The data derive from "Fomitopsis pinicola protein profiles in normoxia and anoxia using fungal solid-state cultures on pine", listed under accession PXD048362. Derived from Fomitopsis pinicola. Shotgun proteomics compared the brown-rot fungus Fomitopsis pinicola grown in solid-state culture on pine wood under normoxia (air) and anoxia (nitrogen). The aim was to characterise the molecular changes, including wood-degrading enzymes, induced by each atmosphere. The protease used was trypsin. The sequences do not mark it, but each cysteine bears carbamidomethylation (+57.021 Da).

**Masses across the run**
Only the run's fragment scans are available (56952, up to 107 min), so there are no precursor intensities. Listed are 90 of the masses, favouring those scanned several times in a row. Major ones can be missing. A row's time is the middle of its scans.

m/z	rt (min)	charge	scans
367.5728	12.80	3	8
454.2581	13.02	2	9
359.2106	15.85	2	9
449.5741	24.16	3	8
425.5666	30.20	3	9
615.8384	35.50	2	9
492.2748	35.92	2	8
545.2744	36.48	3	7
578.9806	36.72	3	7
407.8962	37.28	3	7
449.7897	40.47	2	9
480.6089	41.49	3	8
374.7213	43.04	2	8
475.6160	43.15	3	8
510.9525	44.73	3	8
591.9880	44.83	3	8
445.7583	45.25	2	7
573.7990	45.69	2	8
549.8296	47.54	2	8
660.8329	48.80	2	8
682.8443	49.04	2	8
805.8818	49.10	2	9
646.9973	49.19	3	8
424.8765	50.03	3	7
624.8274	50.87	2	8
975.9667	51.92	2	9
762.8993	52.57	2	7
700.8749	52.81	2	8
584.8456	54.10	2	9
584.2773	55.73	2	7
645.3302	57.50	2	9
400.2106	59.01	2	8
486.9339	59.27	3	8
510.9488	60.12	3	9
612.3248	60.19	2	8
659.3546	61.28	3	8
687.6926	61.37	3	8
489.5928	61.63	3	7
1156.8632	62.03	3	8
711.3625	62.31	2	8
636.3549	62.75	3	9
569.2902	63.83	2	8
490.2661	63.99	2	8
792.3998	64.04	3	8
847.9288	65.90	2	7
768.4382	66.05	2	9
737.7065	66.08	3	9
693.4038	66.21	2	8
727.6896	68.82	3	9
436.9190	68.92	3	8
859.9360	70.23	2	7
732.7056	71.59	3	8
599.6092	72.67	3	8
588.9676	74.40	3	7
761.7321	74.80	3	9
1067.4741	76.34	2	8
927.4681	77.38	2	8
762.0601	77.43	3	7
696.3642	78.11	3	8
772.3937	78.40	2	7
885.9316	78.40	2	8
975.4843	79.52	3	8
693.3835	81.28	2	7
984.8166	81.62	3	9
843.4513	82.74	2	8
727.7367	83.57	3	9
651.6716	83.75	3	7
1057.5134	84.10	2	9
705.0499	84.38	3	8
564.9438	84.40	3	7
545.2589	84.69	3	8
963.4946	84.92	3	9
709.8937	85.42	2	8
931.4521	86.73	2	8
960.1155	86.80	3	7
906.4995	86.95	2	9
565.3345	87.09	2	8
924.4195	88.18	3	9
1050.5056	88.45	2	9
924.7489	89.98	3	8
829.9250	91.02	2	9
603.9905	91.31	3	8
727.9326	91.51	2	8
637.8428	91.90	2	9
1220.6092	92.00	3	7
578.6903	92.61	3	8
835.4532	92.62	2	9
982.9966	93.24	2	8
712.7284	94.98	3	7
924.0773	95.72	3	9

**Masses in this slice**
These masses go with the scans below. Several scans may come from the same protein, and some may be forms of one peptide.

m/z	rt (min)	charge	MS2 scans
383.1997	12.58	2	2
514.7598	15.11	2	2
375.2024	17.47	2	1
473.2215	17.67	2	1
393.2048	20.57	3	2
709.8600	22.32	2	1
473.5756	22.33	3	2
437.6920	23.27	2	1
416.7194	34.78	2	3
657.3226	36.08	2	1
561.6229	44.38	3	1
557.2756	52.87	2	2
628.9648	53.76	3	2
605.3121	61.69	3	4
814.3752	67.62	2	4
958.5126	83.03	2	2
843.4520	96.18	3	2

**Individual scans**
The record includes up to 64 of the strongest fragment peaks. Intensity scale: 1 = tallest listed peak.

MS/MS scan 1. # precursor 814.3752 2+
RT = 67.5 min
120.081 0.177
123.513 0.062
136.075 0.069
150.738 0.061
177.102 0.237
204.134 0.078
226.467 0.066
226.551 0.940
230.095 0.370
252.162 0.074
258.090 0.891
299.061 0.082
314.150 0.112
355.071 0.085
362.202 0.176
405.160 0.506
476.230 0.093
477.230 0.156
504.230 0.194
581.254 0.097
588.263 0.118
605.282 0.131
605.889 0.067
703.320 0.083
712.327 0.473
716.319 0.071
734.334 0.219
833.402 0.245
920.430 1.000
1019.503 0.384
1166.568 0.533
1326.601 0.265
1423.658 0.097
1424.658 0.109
Top candidate: GFPCFVSVEQDGTGK, 99%
Assigned peaks:
120.081 0.177 "imm F"
123.513 0.062 "unknown"
136.075 0.069 "unknown"
150.738 0.061 "unknown"
177.102 0.237 "a2+"
204.134 0.078 "y2+"
226.467 0.066 "unknown"
226.551 0.940 "unknown"
230.095 0.370 "PC-CO internal"
252.162 0.074 "unknown"
258.090 0.891 "PC internal"
299.061 0.082 "unknown"
314.150 0.112 "unknown"
355.071 0.085 "unknown"
362.202 0.176 "y4+"
405.160 0.506 "FPC internal"
476.230 0.093 "unknown"
477.230 0.156 "y5+"
504.230 0.194 "PCFV internal"
581.254 0.097 "unknown"
588.263 0.118 "y6-NH3+"
605.282 0.131 "y6+"
605.889 0.067 "unknown"
703.320 0.083 "y13-H2O++"
712.327 0.473 "y13++"
716.319 0.071 "y7-H2O+"
734.334 0.219 "y7+"
833.402 0.245 "y8+"
920.430 1.000 "y9+"
1019.503 0.384 "y10+"
1166.568 0.533 "y11+"
1326.601 0.265 "y12+"
1423.658 0.097 "y13+"
1424.658 0.109 "y13+ isotope"

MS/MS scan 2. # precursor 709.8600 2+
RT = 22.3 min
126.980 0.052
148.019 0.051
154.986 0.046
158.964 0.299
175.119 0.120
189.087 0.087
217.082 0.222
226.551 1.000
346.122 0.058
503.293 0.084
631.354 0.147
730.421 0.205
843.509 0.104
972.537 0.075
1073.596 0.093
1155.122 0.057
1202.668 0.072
Top candidate: SEETELVQAEKR, 99%
Assigned peaks:
126.980 0.052 "unknown"
148.019 0.051 "unknown"
154.986 0.046 "unknown"
158.964 0.299 "unknown"
175.119 0.120 "y1+"
189.087 0.087 "a2+"
217.082 0.222 "b2+"
226.551 1.000 "unknown"
346.122 0.058 "b3+"
503.293 0.084 "y4+"
631.354 0.147 "y5+"
730.421 0.205 "y6+"
843.509 0.104 "y7+"
972.537 0.075 "y8+"
1073.596 0.093 "y9+"
1155.122 0.057 "unknown"
1202.668 0.072 "unknown"

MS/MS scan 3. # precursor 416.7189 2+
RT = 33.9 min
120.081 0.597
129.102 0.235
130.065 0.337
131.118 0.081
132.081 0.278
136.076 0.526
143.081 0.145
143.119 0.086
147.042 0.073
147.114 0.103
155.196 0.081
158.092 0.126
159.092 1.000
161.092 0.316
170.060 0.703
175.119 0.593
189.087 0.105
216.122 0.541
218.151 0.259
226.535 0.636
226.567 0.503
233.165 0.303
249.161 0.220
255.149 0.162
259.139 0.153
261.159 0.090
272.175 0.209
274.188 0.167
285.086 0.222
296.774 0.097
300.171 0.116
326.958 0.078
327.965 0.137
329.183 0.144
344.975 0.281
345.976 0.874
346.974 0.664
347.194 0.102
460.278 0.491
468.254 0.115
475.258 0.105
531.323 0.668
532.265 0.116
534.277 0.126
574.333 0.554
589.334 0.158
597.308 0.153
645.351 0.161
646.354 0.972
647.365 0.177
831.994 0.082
Top candidate: no peptide assigned

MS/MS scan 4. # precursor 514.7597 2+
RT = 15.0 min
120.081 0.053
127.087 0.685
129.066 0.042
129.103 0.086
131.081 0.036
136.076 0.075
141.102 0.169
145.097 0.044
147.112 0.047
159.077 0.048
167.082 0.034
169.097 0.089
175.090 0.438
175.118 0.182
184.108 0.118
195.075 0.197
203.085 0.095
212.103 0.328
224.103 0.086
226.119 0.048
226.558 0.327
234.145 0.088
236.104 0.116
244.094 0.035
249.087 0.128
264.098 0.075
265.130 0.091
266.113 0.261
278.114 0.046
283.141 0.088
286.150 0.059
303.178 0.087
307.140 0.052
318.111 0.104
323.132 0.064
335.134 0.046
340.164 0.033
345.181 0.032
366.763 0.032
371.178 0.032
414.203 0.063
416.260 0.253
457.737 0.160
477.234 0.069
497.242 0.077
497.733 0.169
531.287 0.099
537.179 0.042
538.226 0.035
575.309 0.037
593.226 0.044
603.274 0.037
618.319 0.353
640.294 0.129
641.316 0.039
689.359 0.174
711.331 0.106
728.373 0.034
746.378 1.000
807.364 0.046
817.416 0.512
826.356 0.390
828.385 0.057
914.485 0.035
Top candidate: NPAGASDLQR, 99%
Assigned peaks:
120.081 0.053 "unknown"
127.087 0.685 "unknown"
129.066 0.042 "AG internal"
129.103 0.086 "unknown"
131.081 0.036 "AS-CO internal"
136.076 0.075 "unknown"
141.102 0.169 "PA-CO internal"
145.097 0.044 "unknown"
147.112 0.047 "unknown"
159.077 0.048 "AS internal"
167.082 0.034 "unknown"
169.097 0.089 "PA internal"
175.090 0.438 "unknown"
175.118 0.182 "y1+"
184.108 0.118 "a2+"
195.075 0.197 "b2-NH3+"
203.085 0.095 "unknown"
212.103 0.328 "b2+"
224.103 0.086 "unknown"
226.119 0.048 "PAG internal"
226.558 0.327 "unknown"
234.145 0.088 "unknown"
236.104 0.116 "unknown"
244.094 0.035 "unknown"
249.087 0.128 "unknown"
264.098 0.075 "unknown"
265.130 0.091 "b3-H2O+"
266.113 0.261 "b3-NH3+"
278.114 0.046 "unknown"
283.141 0.088 "b3+"
286.150 0.059 "y2-NH3+"
303.178 0.087 "y2+"
307.140 0.052 "unknown"
318.111 0.104 "unknown"
323.132 0.064 "b4-NH3+"
335.134 0.046 "unknown"
340.164 0.033 "b4+"
345.181 0.032 "y6++"
366.763 0.032 "unknown"
371.178 0.032 "unknown"
414.203 0.063 "unknown"
416.260 0.253 "y3+"
457.737 0.160 "y9++"
477.234 0.069 "unknown"
497.242 0.077 "unknown"
497.733 0.169 "unknown"
531.287 0.099 "y4+"
537.179 0.042 "unknown"
538.226 0.035 "unknown"
575.309 0.037 "unknown"
593.226 0.044 "unknown"
603.274 0.037 "unknown"
618.319 0.353 "y5+"
640.294 0.129 "unknown"
641.316 0.039 "unknown"
689.359 0.174 "y6+"
711.331 0.106 "unknown"
728.373 0.034 "y7-H2O+"
746.378 1.000 "y7+"
807.364 0.046 "unknown"
817.416 0.512 "y8+"
826.356 0.390 "unknown"
828.385 0.057 "unknown"
914.485 0.035 "unknown"
Likely co-fragmented peptide: AMDAYNESK (2+, m/z 514.72): y1+ (147.112), b2+ (203.085), y2+ (234.145), b3+ (318.111), y5+ (640.294), y6+ (711.331), y7+ (826.356)

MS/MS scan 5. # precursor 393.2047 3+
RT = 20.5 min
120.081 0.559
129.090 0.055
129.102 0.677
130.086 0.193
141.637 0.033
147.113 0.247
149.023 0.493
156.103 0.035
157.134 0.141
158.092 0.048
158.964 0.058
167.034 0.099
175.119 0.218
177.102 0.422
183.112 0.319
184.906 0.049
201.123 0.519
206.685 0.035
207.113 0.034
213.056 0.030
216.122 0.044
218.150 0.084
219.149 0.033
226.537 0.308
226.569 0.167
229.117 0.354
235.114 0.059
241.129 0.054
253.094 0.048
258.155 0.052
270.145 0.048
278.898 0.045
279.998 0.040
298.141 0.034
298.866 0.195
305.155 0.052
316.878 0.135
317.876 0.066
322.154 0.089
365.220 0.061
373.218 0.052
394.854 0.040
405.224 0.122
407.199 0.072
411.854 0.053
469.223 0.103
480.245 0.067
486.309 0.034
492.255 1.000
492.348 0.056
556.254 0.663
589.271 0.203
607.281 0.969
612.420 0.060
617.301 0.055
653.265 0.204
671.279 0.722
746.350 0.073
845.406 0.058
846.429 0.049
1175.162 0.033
Top candidate: GFKVEHDFAK, 99%
Assigned peaks:
120.081 0.559 "imm F"
129.090 0.055 "unknown"
129.102 0.677 "y1-H2O+"
130.086 0.193 "y1-NH3+"
141.637 0.033 "unknown"
147.113 0.247 "y1+"
149.023 0.493 "unknown"
156.103 0.035 "unknown"
157.134 0.141 "unknown"
158.092 0.048 "b3-H2O++"
158.964 0.058 "unknown"
167.034 0.099 "unknown"
175.119 0.218 "unknown"
177.102 0.422 "a2+"
183.112 0.319 "y3++"
184.906 0.049 "unknown"
201.123 0.519 "y2-NH3+"
206.685 0.035 "unknown"
207.113 0.034 "unknown"
213.056 0.030 "unknown"
216.122 0.044 "unknown"
218.150 0.084 "y2+"
219.149 0.033 "unknown"
226.537 0.308 "unknown"
226.569 0.167 "unknown"
229.117 0.354 "unknown"
235.114 0.059 "unknown"
241.129 0.054 "unknown"
253.094 0.048 "unknown"
258.155 0.052 "unknown"
270.145 0.048 "unknown"
278.898 0.045 "unknown"
279.998 0.040 "unknown"
298.141 0.034 "unknown"
298.866 0.195 "unknown"
305.155 0.052 "unknown"
316.878 0.135 "unknown"
317.876 0.066 "unknown"
322.154 0.089 "unknown"
365.220 0.061 "y3+"
373.218 0.052 "unknown"
394.854 0.040 "unknown"
405.224 0.122 "unknown"
407.199 0.072 "b7++"
411.854 0.053 "unknown"
469.223 0.103 "unknown"
480.245 0.067 "y4+"
486.309 0.034 "unknown"
492.255 1.000 "unknown"
492.348 0.056 "unknown"
556.254 0.663 "unknown"
589.271 0.203 "unknown"
607.281 0.969 "unknown"
612.420 0.060 "unknown"
617.301 0.055 "y5+"
653.265 0.204 "unknown"
671.279 0.722 "unknown"
746.350 0.073 "y6+"
845.406 0.058 "y7+"
846.429 0.049 "unknown"
1175.162 0.033 "unknown"

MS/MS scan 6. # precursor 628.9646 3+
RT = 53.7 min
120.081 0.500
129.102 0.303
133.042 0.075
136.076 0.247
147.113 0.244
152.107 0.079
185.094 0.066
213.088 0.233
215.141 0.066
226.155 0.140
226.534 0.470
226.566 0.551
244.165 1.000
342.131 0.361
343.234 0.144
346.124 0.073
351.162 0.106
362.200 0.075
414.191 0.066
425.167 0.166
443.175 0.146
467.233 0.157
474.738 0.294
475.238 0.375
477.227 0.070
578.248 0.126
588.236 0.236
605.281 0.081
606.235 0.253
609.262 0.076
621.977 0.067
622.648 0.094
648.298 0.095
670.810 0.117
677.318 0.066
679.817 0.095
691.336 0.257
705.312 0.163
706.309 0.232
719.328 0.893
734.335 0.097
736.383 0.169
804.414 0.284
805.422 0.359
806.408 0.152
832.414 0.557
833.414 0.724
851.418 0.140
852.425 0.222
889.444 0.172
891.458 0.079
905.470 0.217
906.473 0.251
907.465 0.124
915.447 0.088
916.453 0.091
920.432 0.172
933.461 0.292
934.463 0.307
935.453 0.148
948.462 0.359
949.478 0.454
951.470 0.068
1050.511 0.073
Relative to scan 1, the neutral mass is about 257.14 Da heavier. The peaks in common include that scan's y4+, y5+, y6+, y7+, y8+ and y9+.
Top candidate: EKGFPCFVSVEQDGTGK, 99%
Assigned peaks:
120.081 0.500 "imm F"
129.102 0.303 "y1-H2O+"
133.042 0.075 "imm C(cam)"
136.076 0.247 "unknown"
147.113 0.244 "y1+"
152.107 0.079 "unknown"
185.094 0.066 "unknown"
213.088 0.233 "unknown"
215.141 0.066 "unknown"
226.155 0.140 "unknown"
226.534 0.470 "unknown"
226.566 0.551 "unknown"
244.165 1.000 "unknown"
342.131 0.361 "unknown"
343.234 0.144 "unknown"
346.124 0.073 "unknown"
351.162 0.106 "b6-H2O++"
362.200 0.075 "y4+"
414.191 0.066 "unknown"
425.167 0.166 "unknown"
443.175 0.146 "unknown"
467.233 0.157 "unknown"
474.738 0.294 "unknown"
475.238 0.375 "unknown"
477.227 0.070 "y5+"
578.248 0.126 "unknown"
588.236 0.236 "unknown"
605.281 0.081 "y6+"
606.235 0.253 "unknown"
609.262 0.076 "unknown"
621.977 0.067 "unknown"
622.648 0.094 "unknown"
648.298 0.095 "unknown"
670.810 0.117 "unknown"
677.318 0.066 "unknown"
679.817 0.095 "unknown"
691.336 0.257 "unknown"
705.312 0.163 "unknown"
706.309 0.232 "unknown"
719.328 0.893 "b6+"
734.335 0.097 "y7+"
736.383 0.169 "unknown"
804.414 0.284 "unknown"
805.422 0.359 "unknown"
806.408 0.152 "unknown"
832.414 0.557 "unknown"
833.414 0.724 "y8+"
851.418 0.140 "unknown"
852.425 0.222 "unknown"
889.444 0.172 "unknown"
891.458 0.079 "unknown"
905.470 0.217 "unknown"
906.473 0.251 "unknown"
907.465 0.124 "unknown"
915.447 0.088 "unknown"
916.453 0.091 "unknown"
920.432 0.172 "y9+"
933.461 0.292 "unknown"
934.463 0.307 "unknown"
935.453 0.148 "unknown"
948.462 0.359 "unknown"
949.478 0.454 "unknown"
951.470 0.068 "unknown"
1050.511 0.073 "unknown"

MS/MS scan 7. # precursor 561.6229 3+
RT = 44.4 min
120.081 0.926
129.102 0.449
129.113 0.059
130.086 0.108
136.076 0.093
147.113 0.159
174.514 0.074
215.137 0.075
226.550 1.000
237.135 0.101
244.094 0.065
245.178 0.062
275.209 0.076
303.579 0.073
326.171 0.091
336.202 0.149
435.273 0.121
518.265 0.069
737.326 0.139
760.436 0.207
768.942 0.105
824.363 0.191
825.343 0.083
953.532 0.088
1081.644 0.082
Top candidate: VHVVPLDVSSEQSMR, 90%
Assigned peaks:
120.081 0.926 "unknown"
129.102 0.449 "unknown"
129.113 0.059 "imm R"
130.086 0.108 "unknown"
136.076 0.093 "unknown"
147.113 0.159 "unknown"
174.514 0.074 "unknown"
215.137 0.075 "unknown"
226.550 1.000 "unknown"
237.135 0.101 "b2+"
244.094 0.065 "unknown"
245.178 0.062 "unknown"
275.209 0.076 "unknown"
303.579 0.073 "unknown"
326.171 0.091 "unknown"
336.202 0.149 "b3+"
435.273 0.121 "b4+"
518.265 0.069 "unknown"
737.326 0.139 "y6+"
760.436 0.207 "b7+"
768.942 0.105 "unknown"
824.363 0.191 "y7+"
825.343 0.083 "unknown"
953.532 0.088 "unknown"
1081.644 0.082 "unknown"

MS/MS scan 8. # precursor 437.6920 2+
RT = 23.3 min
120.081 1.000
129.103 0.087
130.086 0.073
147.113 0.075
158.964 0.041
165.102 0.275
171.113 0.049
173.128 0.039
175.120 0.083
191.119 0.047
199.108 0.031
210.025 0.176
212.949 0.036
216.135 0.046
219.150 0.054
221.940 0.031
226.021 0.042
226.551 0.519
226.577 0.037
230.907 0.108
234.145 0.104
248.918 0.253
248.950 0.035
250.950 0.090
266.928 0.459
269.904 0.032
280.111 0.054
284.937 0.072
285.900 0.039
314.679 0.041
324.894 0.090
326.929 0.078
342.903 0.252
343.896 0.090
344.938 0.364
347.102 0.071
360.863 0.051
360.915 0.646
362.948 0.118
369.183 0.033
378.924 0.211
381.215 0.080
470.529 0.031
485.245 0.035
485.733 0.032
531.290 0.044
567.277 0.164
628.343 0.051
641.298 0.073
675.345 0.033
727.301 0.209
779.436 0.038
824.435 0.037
Top candidate: FCGEFSK, 98%
Assigned peaks:
120.081 1.000 "imm F"
129.103 0.087 "y1-H2O+"
130.086 0.073 "y1-NH3+"
147.113 0.075 "y1+"
158.964 0.041 "unknown"
165.102 0.275 "unknown"
171.113 0.049 "unknown"
173.128 0.039 "unknown"
175.120 0.083 "unknown"
191.119 0.047 "unknown"
199.108 0.031 "unknown"
210.025 0.176 "unknown"
212.949 0.036 "unknown"
216.135 0.046 "y2-H2O+"
219.150 0.054 "unknown"
221.940 0.031 "unknown"
226.021 0.042 "unknown"
226.551 0.519 "unknown"
226.577 0.037 "unknown"
230.907 0.108 "unknown"
234.145 0.104 "y2+"
248.918 0.253 "unknown"
248.950 0.035 "unknown"
250.950 0.090 "unknown"
266.928 0.459 "unknown"
269.904 0.032 "unknown"
280.111 0.054 "a2+"
284.937 0.072 "unknown"
285.900 0.039 "unknown"
314.679 0.041 "unknown"
324.894 0.090 "unknown"
326.929 0.078 "unknown"
342.903 0.252 "unknown"
343.896 0.090 "unknown"
344.938 0.364 "unknown"
347.102 0.071 "CGE internal"
360.863 0.051 "unknown"
360.915 0.646 "unknown"
362.948 0.118 "unknown"
369.183 0.033 "unknown"
378.924 0.211 "unknown"
381.215 0.080 "y3+"
470.529 0.031 "unknown"
485.245 0.035 "unknown"
485.733 0.032 "unknown"
531.290 0.044 "unknown"
567.277 0.164 "y5+"
628.343 0.051 "unknown"
641.298 0.073 "unknown"
675.345 0.033 "unknown"
727.301 0.209 "y6+"
779.436 0.038 "unknown"
824.435 0.037 "unknown"

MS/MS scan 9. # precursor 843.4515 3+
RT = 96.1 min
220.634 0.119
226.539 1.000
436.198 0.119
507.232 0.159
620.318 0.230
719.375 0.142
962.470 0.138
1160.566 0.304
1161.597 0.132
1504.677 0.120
Top candidate: GLGLELTTQLIAASPTNEVIATCR, 90%
Assigned peaks:
220.634 0.119 "unknown"
226.539 1.000 "unknown"
436.198 0.119 "y3+"
507.232 0.159 "y4+"
620.318 0.230 "y5+"
719.375 0.142 "y6+"
962.470 0.138 "y8+"
1160.566 0.304 "y10+"
1161.597 0.132 "unknown"
1504.677 0.120 "unknown"

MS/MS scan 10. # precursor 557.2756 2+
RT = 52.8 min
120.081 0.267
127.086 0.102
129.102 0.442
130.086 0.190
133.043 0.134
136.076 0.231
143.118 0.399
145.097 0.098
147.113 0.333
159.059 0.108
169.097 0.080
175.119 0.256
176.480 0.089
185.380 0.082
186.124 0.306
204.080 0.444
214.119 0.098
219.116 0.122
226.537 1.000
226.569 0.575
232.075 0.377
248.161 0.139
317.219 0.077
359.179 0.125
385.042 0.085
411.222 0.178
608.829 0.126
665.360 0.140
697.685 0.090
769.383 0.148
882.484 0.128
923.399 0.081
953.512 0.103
Top candidate: CALNMLTYK, 98%
Assigned peaks:
120.081 0.267 "unknown"
127.086 0.102 "unknown"
129.102 0.442 "y1-H2O+"
130.086 0.190 "y1-NH3+"
133.043 0.134 "a1+"
136.076 0.231 "imm Y"
143.118 0.399 "unknown"
145.097 0.098 "unknown"
147.113 0.333 "y1+"
159.059 0.108 "unknown"
169.097 0.080 "unknown"
175.119 0.256 "unknown"
176.480 0.089 "unknown"
185.380 0.082 "unknown"
186.124 0.306 "unknown"
204.080 0.444 "a2+"
214.119 0.098 "unknown"
219.116 0.122 "unknown"
226.537 1.000 "unknown"
226.569 0.575 "unknown"
232.075 0.377 "b2+"
248.161 0.139 "unknown"
317.219 0.077 "unknown"
359.179 0.125 "unknown"
385.042 0.085 "unknown"
411.222 0.178 "y3+"
608.829 0.126 "unknown"
665.360 0.140 "unknown"
697.685 0.090 "unknown"
769.383 0.148 "y6+"
882.484 0.128 "y7+"
923.399 0.081 "unknown"
953.512 0.103 "y8+"

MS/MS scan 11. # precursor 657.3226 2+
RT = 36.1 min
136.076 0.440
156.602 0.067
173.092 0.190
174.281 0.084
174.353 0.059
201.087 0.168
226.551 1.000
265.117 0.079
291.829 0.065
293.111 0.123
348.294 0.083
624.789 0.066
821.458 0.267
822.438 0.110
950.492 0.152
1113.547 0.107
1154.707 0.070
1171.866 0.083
Top candidate: AEYEGGSQVFVK, 90%
Assigned peaks:
136.076 0.440 "imm Y"
156.602 0.067 "unknown"
173.092 0.190 "a2+"
174.281 0.084 "unknown"
174.353 0.059 "unknown"
201.087 0.168 "b2+"
226.551 1.000 "unknown"
265.117 0.079 "EY-CO internal"
291.829 0.065 "unknown"
293.111 0.123 "EY internal"
348.294 0.083 "unknown"
624.789 0.066 "unknown"
821.458 0.267 "y8+"
822.438 0.110 "unknown"
950.492 0.152 "y9+"
1113.547 0.107 "y10+"
1154.707 0.070 "unknown"
1171.866 0.083 "unknown"

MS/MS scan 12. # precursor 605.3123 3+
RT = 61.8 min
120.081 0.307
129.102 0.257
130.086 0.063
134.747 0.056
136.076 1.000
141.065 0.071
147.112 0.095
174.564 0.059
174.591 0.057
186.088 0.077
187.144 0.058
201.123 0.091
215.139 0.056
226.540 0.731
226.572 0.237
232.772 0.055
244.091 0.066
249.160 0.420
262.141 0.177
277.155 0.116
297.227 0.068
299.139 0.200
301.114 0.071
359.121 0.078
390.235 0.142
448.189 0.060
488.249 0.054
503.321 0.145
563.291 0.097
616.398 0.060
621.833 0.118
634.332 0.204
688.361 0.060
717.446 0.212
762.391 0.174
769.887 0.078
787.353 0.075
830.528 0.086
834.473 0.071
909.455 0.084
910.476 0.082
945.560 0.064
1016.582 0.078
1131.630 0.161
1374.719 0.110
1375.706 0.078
Top candidate: IYYDQDADLTLLKDK, 99%
Assigned peaks:
120.081 0.307 "unknown"
129.102 0.257 "y1-H2O+"
130.086 0.063 "y1-NH3+"
134.747 0.056 "unknown"
136.076 1.000 "imm Y"
141.065 0.071 "unknown"
147.112 0.095 "y1+"
174.564 0.059 "unknown"
174.591 0.057 "unknown"
186.088 0.077 "unknown"
187.144 0.058 "LT-CO internal"
201.123 0.091 "unknown"
215.139 0.056 "LT internal"
226.540 0.731 "unknown"
226.572 0.237 "unknown"
232.772 0.055 "unknown"
244.091 0.066 "DQ internal"
249.160 0.420 "a2+"
262.141 0.177 "y2+"
277.155 0.116 "b2+"
297.227 0.068 "unknown"
299.139 0.200 "unknown"
301.114 0.071 "unknown"
359.121 0.078 "DQD internal"
390.235 0.142 "y3+"
448.189 0.060 "unknown"
488.249 0.054 "unknown"
503.321 0.145 "y4+"
563.291 0.097 "unknown"
616.398 0.060 "y5+"
621.833 0.118 "y11-NH3++"
634.332 0.204 "unknown"
688.361 0.060 "unknown"
717.446 0.212 "y6+"
762.391 0.174 "unknown"
769.887 0.078 "unknown"
787.353 0.075 "unknown"
830.528 0.086 "y7+"
834.473 0.071 "unknown"
909.455 0.084 "unknown"
910.476 0.082 "unknown"
945.560 0.064 "y8+"
1016.582 0.078 "y9+"
1131.630 0.161 "y10+"
1374.719 0.110 "y12+"
1375.706 0.078 "unknown"

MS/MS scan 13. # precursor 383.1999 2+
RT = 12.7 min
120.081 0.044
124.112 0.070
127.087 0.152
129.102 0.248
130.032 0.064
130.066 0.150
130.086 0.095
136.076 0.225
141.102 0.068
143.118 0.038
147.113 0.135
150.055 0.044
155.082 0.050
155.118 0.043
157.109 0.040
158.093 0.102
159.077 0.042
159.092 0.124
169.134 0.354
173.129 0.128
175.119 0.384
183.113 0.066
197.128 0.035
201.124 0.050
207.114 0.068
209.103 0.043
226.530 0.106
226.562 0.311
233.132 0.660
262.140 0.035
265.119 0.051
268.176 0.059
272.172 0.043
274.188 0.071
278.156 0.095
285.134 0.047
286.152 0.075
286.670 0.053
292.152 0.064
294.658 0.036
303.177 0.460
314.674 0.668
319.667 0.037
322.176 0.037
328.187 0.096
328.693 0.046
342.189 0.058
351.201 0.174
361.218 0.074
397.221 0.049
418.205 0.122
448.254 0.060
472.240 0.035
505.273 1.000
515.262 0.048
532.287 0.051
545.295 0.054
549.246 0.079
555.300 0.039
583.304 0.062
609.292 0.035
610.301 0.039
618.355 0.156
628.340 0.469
Top candidate: M(ox)IGSSVR, 99%
Assigned peaks:
120.081 0.044 "unknown"
124.112 0.070 "unknown"
127.087 0.152 "unknown"
129.102 0.248 "unknown"
130.032 0.064 "unknown"
130.066 0.150 "unknown"
130.086 0.095 "unknown"
136.076 0.225 "unknown"
141.102 0.068 "unknown"
143.118 0.038 "unknown"
147.113 0.135 "unknown"
150.055 0.044 "unknown"
155.082 0.050 "unknown"
155.118 0.043 "unknown"
157.109 0.040 "y1-H2O+"
158.093 0.102 "y1-NH3+"
159.077 0.042 "unknown"
159.092 0.124 "unknown"
169.134 0.354 "unknown"
173.129 0.128 "unknown"
175.119 0.384 "y1+"
183.113 0.066 "unknown"
197.128 0.035 "b2-CH4SO+"
201.124 0.050 "unknown"
207.114 0.068 "unknown"
209.103 0.043 "unknown"
226.530 0.106 "unknown"
226.562 0.311 "unknown"
233.132 0.660 "a2+"
262.140 0.035 "unknown"
265.119 0.051 "unknown"
268.176 0.059 "unknown"
272.172 0.043 "unknown"
274.188 0.071 "y2+"
278.156 0.095 "unknown"
285.134 0.047 "unknown"
286.152 0.075 "unknown"
286.670 0.053 "unknown"
292.152 0.064 "unknown"
294.658 0.036 "unknown"
303.177 0.460 "unknown"
314.674 0.668 "unknown"
319.667 0.037 "unknown"
322.176 0.037 "unknown"
328.187 0.096 "unknown"
328.693 0.046 "unknown"
342.189 0.058 "unknown"
351.201 0.174 "parent-CH4SO++"
361.218 0.074 "y3+"
397.221 0.049 "unknown"
418.205 0.122 "unknown"
448.254 0.060 "y4+"
472.240 0.035 "unknown"
505.273 1.000 "y5+"
515.262 0.048 "unknown"
532.287 0.051 "unknown"
545.295 0.054 "unknown"
549.246 0.079 "unknown"
555.300 0.039 "unknown"
583.304 0.062 "unknown"
609.292 0.035 "unknown"
610.301 0.039 "unknown"
618.355 0.156 "y6+"
628.340 0.469 "unknown"

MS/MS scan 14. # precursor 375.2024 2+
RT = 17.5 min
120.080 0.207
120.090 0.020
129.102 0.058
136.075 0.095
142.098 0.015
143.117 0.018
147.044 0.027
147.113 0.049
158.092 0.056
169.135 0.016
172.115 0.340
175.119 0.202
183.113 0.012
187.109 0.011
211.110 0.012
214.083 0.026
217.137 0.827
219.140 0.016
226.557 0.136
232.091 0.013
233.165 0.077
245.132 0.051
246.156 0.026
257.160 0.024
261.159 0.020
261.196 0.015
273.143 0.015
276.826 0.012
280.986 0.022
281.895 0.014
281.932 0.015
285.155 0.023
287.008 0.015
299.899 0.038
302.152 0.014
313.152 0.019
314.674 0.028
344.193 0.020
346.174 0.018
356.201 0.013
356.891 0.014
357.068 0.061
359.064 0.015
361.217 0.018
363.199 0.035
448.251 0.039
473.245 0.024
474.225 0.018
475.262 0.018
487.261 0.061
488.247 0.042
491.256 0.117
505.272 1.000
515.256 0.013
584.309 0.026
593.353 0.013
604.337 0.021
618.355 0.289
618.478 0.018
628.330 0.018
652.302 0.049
Relative to scan 13, the neutral mass is about 16.00 Da lighter. Recurring here: scan 13's y1+, y3+, y4+, y5+ and y6+.
Top candidate: MIGSSVR, 95%
Assigned peaks:
120.080 0.207 "unknown"
120.090 0.020 "unknown"
129.102 0.058 "unknown"
136.075 0.095 "unknown"
142.098 0.015 "unknown"
143.117 0.018 "unknown"
147.044 0.027 "unknown"
147.113 0.049 "unknown"
158.092 0.056 "y1-NH3+"
169.135 0.016 "unknown"
172.115 0.340 "unknown"
175.119 0.202 "y1+"
183.113 0.012 "unknown"
187.109 0.011 "SV internal"
211.110 0.012 "unknown"
214.083 0.026 "GSS-H2O internal"
217.137 0.827 "a2+"
219.140 0.016 "unknown"
226.557 0.136 "unknown"
232.091 0.013 "GSS internal"
233.165 0.077 "unknown"
245.132 0.051 "b2+"
246.156 0.026 "unknown"
257.160 0.024 "y2-NH3+"
261.159 0.020 "unknown"
261.196 0.015 "unknown"
273.143 0.015 "unknown"
276.826 0.012 "unknown"
280.986 0.022 "unknown"
281.895 0.014 "unknown"
281.932 0.015 "unknown"
285.155 0.023 "unknown"
287.008 0.015 "unknown"
299.899 0.038 "unknown"
302.152 0.014 "b3+"
313.152 0.019 "unknown"
314.674 0.028 "unknown"
344.193 0.020 "y3-NH3+"
346.174 0.018 "unknown"
356.201 0.013 "unknown"
356.891 0.014 "unknown"
357.068 0.061 "unknown"
359.064 0.015 "unknown"
361.217 0.018 "y3+"
363.199 0.035 "unknown"
448.251 0.039 "y4+"
473.245 0.024 "unknown"
474.225 0.018 "unknown"
475.262 0.018 "unknown"
487.261 0.061 "y5-H2O+"
488.247 0.042 "y5-NH3+"
491.256 0.117 "unknown"
505.272 1.000 "y5+"
515.256 0.013 "unknown"
584.309 0.026 "unknown"
593.353 0.013 "unknown"
604.337 0.021 "unknown"
618.355 0.289 "y6+"
618.478 0.018 "unknown"
628.330 0.018 "unknown"
652.302 0.049 "unknown"

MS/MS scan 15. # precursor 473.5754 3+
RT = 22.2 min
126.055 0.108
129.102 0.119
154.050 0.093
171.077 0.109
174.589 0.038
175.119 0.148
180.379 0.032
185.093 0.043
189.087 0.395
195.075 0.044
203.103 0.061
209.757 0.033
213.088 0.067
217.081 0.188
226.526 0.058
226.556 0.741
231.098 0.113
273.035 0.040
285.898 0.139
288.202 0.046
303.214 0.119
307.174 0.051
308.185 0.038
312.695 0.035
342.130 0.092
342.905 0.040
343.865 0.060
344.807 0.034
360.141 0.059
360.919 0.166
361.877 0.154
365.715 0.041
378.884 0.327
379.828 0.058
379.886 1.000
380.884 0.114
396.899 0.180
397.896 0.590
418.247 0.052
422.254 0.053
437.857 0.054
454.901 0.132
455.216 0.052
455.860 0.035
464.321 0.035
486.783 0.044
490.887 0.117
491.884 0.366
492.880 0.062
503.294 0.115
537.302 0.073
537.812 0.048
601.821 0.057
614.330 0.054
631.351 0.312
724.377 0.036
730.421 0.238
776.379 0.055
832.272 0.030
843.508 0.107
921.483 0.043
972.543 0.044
Same neutral mass as scan 2, in a different charge state and at about the same time. The peaks in common include scan 2's b2+, y1+, y4+, y5+, y6+, y7+ and y8+.
Top candidate: SEETELVQAEKR, 99%
Assigned peaks:
126.055 0.108 "unknown"
129.102 0.119 "unknown"
154.050 0.093 "unknown"
171.077 0.109 "unknown"
174.589 0.038 "unknown"
175.119 0.148 "y1+"
180.379 0.032 "unknown"
185.093 0.043 "unknown"
189.087 0.395 "a2+"
195.075 0.044 "unknown"
203.103 0.061 "unknown"
209.757 0.033 "unknown"
213.088 0.067 "unknown"
217.081 0.188 "b2+"
226.526 0.058 "unknown"
226.556 0.741 "unknown"
231.098 0.113 "unknown"
273.035 0.040 "unknown"
285.898 0.139 "unknown"
288.202 0.046 "unknown"
303.214 0.119 "y2+"
307.174 0.051 "y5-H2O++"
308.185 0.038 "unknown"
312.695 0.035 "unknown"
342.130 0.092 "EET-H2O internal"
342.905 0.040 "unknown"
343.865 0.060 "unknown"
344.807 0.034 "unknown"
360.141 0.059 "EET internal"
360.919 0.166 "unknown"
361.877 0.154 "unknown"
365.715 0.041 "y6++"
378.884 0.327 "unknown"
379.828 0.058 "unknown"
379.886 1.000 "unknown"
380.884 0.114 "unknown"
396.899 0.180 "unknown"
397.896 0.590 "unknown"
418.247 0.052 "unknown"
422.254 0.053 "y7++"
437.857 0.054 "unknown"
454.901 0.132 "unknown"
455.216 0.052 "unknown"
455.860 0.035 "unknown"
464.321 0.035 "unknown"
486.783 0.044 "y8++"
490.887 0.117 "unknown"
491.884 0.366 "unknown"
492.880 0.062 "unknown"
503.294 0.115 "y4+"
537.302 0.073 "y9++"
537.812 0.048 "unknown"
601.821 0.057 "y10++"
614.330 0.054 "y5-NH3+"
631.351 0.312 "y5+"
724.377 0.036 "unknown"
730.421 0.238 "y6+"
776.379 0.055 "unknown"
832.272 0.030 "unknown"
843.508 0.107 "y7+"
921.483 0.043 "unknown"
972.543 0.044 "y8+"

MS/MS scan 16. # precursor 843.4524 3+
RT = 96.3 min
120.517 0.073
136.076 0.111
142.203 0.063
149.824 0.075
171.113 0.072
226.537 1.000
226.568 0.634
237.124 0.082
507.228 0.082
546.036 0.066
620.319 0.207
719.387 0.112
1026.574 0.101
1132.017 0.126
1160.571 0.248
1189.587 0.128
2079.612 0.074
The same precursor as scan 9 and at about the same time. Shared peaks include that scan's y5+, y6+ and y10+.
Top candidate: GLGLELTTQLIAASPTNEVIATCR, 90%
Assigned peaks:
120.517 0.073 "unknown"
136.076 0.111 "unknown"
142.203 0.063 "unknown"
149.824 0.075 "unknown"
171.113 0.072 "b2+"
226.537 1.000 "unknown"
226.568 0.634 "unknown"
237.124 0.082 "unknown"
507.228 0.082 "unknown"
546.036 0.066 "unknown"
620.319 0.207 "y5+"
719.387 0.112 "y6+"
1026.574 0.101 "b10+"
1132.017 0.126 "unknown"
1160.571 0.248 "y10+"
1189.587 0.128 "unknown"
2079.612 0.074 "unknown"

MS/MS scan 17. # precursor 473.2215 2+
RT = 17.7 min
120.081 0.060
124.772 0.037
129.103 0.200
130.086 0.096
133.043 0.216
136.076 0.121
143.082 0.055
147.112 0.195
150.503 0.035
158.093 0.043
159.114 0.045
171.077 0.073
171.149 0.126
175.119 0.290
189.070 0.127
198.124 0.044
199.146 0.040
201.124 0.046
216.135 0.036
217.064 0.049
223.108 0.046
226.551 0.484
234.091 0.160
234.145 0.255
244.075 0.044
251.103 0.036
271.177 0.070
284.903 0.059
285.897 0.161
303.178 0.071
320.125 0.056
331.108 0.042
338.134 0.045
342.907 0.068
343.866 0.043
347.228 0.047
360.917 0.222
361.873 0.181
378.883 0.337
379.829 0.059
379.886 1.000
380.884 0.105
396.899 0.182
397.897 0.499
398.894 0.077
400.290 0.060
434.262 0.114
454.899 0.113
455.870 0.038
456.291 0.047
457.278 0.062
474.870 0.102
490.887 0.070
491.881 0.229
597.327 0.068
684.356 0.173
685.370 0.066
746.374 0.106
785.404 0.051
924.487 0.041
Top candidate: CTSYSISK, 99%
Assigned peaks:
120.081 0.060 "unknown"
124.772 0.037 "unknown"
129.103 0.200 "y1-H2O+"
130.086 0.096 "y1-NH3+"
133.043 0.216 "a1+"
136.076 0.121 "imm Y"
143.082 0.055 "unknown"
147.112 0.195 "y1+"
150.503 0.035 "unknown"
158.093 0.043 "unknown"
159.114 0.045 "unknown"
171.077 0.073 "unknown"
171.149 0.126 "unknown"
175.119 0.290 "unknown"
189.070 0.127 "unknown"
198.124 0.044 "unknown"
199.146 0.040 "unknown"
201.124 0.046 "unknown"
216.135 0.036 "y2-H2O+"
217.064 0.049 "unknown"
223.108 0.046 "unknown"
226.551 0.484 "unknown"
234.091 0.160 "a2+"
234.145 0.255 "y2+"
244.075 0.044 "b2-H2O+"
251.103 0.036 "unknown"
271.177 0.070 "unknown"
284.903 0.059 "unknown"
285.897 0.161 "unknown"
303.178 0.071 "unknown"
320.125 0.056 "SYS-H2O internal"
331.108 0.042 "b3-H2O+"
338.134 0.045 "SYS internal"
342.907 0.068 "unknown"
343.866 0.043 "unknown"
347.228 0.047 "y3+"
360.917 0.222 "unknown"
361.873 0.181 "unknown"
378.883 0.337 "unknown"
379.829 0.059 "unknown"
379.886 1.000 "unknown"
380.884 0.105 "unknown"
396.899 0.182 "unknown"
397.897 0.499 "unknown"
398.894 0.077 "unknown"
400.290 0.060 "unknown"
434.262 0.114 "y4+"
454.899 0.113 "unknown"
455.870 0.038 "unknown"
456.291 0.047 "unknown"
457.278 0.062 "unknown"
474.870 0.102 "unknown"
490.887 0.070 "unknown"
491.881 0.229 "unknown"
597.327 0.068 "y5+"
684.356 0.173 "y6+"
685.370 0.066 "unknown"
746.374 0.106 "unknown"
785.404 0.051 "y7+"
924.487 0.041 "unknown"

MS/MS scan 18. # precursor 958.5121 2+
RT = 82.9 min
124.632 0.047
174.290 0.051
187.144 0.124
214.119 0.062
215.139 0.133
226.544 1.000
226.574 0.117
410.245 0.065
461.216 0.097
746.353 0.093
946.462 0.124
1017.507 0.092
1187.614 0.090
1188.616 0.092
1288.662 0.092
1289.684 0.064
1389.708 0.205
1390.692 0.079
Top candidate: TIVNVTTGLASIGLDCGPK, 75%; else TIVNVTTGLASLGLDCGPK, 15%
These differ only by I and L, which have the same mass.
Assigned peaks for the first candidate:
124.632 0.047 "unknown"
174.290 0.051 "unknown"
187.144 0.124 "a2+"
214.119 0.062 "VN internal"
215.139 0.133 "b2+"
226.544 1.000 "unknown"
226.574 0.117 "unknown"
410.245 0.065 "b4-H2O+"
461.216 0.097 "y4+"
746.353 0.093 "y7+"
946.462 0.124 "y9+"
1017.507 0.092 "y10+"
1187.614 0.090 "y12+"
1188.616 0.092 "y12+ isotope"
1288.662 0.092 "y13+"
1289.684 0.064 "unknown"
1389.708 0.205 "y14+"
1390.692 0.079 "unknown"

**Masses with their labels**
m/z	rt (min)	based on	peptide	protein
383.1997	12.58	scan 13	M(ox)IGSSVR	Acetohydroxy-acid reductoisomerase (S8G0C6)
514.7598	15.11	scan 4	NPAGASDLQR	NAD-binding protein (S8FC83)
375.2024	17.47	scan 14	MIGSSVR	Acetohydroxy-acid reductoisomerase (S8G0C6)
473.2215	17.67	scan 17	CTSYSISK	NAD-binding protein (S8FC83)
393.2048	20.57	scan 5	GFKVEHDFAK	Acetohydroxy-acid reductoisomerase (S8G0C6)
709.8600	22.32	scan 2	SEETELVQAEKR	Acetohydroxy-acid reductoisomerase (S8G0C6)
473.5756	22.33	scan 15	SEETELVQAEKR	Acetohydroxy-acid reductoisomerase (S8G0C6)
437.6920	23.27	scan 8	FCGEFSK	Acetohydroxy-acid reductoisomerase (S8G0C6)
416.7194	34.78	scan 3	unlabelled	-
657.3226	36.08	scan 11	AEYEGGSQVFVK	ubiquitinyl hydrolase 1 (S8E2C4)
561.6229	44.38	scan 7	VHVVPLDVSSEQSMR	NAD-binding protein (S8FC83)
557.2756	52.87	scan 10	CALNMLTYK	NAD-binding protein (S8FC83)
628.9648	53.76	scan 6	EKGFPCFVSVEQDGTGK	Acetohydroxy-acid reductoisomerase (S8G0C6)
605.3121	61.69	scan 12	IYYDQDADLTLLKDK	Acetohydroxy-acid reductoisomerase (S8G0C6)
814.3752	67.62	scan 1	GFPCFVSVEQDGTGK	Acetohydroxy-acid reductoisomerase (S8G0C6)
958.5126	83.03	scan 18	TIVNVTTGLASIGLDCGPK (I or L uncertain)	NAD-binding protein (S8FC83)
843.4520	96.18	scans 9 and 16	GLGLELTTQLIAASPTNEVIATCR	NAD-binding protein (S8FC83)

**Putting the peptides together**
- Scans 1, 2, 5, 6, 8, 12, 13, 14 and 15: 7 peptides of Acetohydroxy-acid reductoisomerase (FOMPIDRAFT_1028183, S8G0C6, Fomitopsis schrenkii). These scans cover residues 6-20, 65-74, 137-143, 149-165, 294-300 and 321-332 of its 341 residues.
- Scans 4, 7, 9, 10, 16, 17 and 18: 6 peptides of NAD-binding protein (FOMPIDRAFT_61833, S8FC83, Fomitopsis schrenkii). These scans cover residues 14-47, 56-70 and 138-173 of its 236 residues.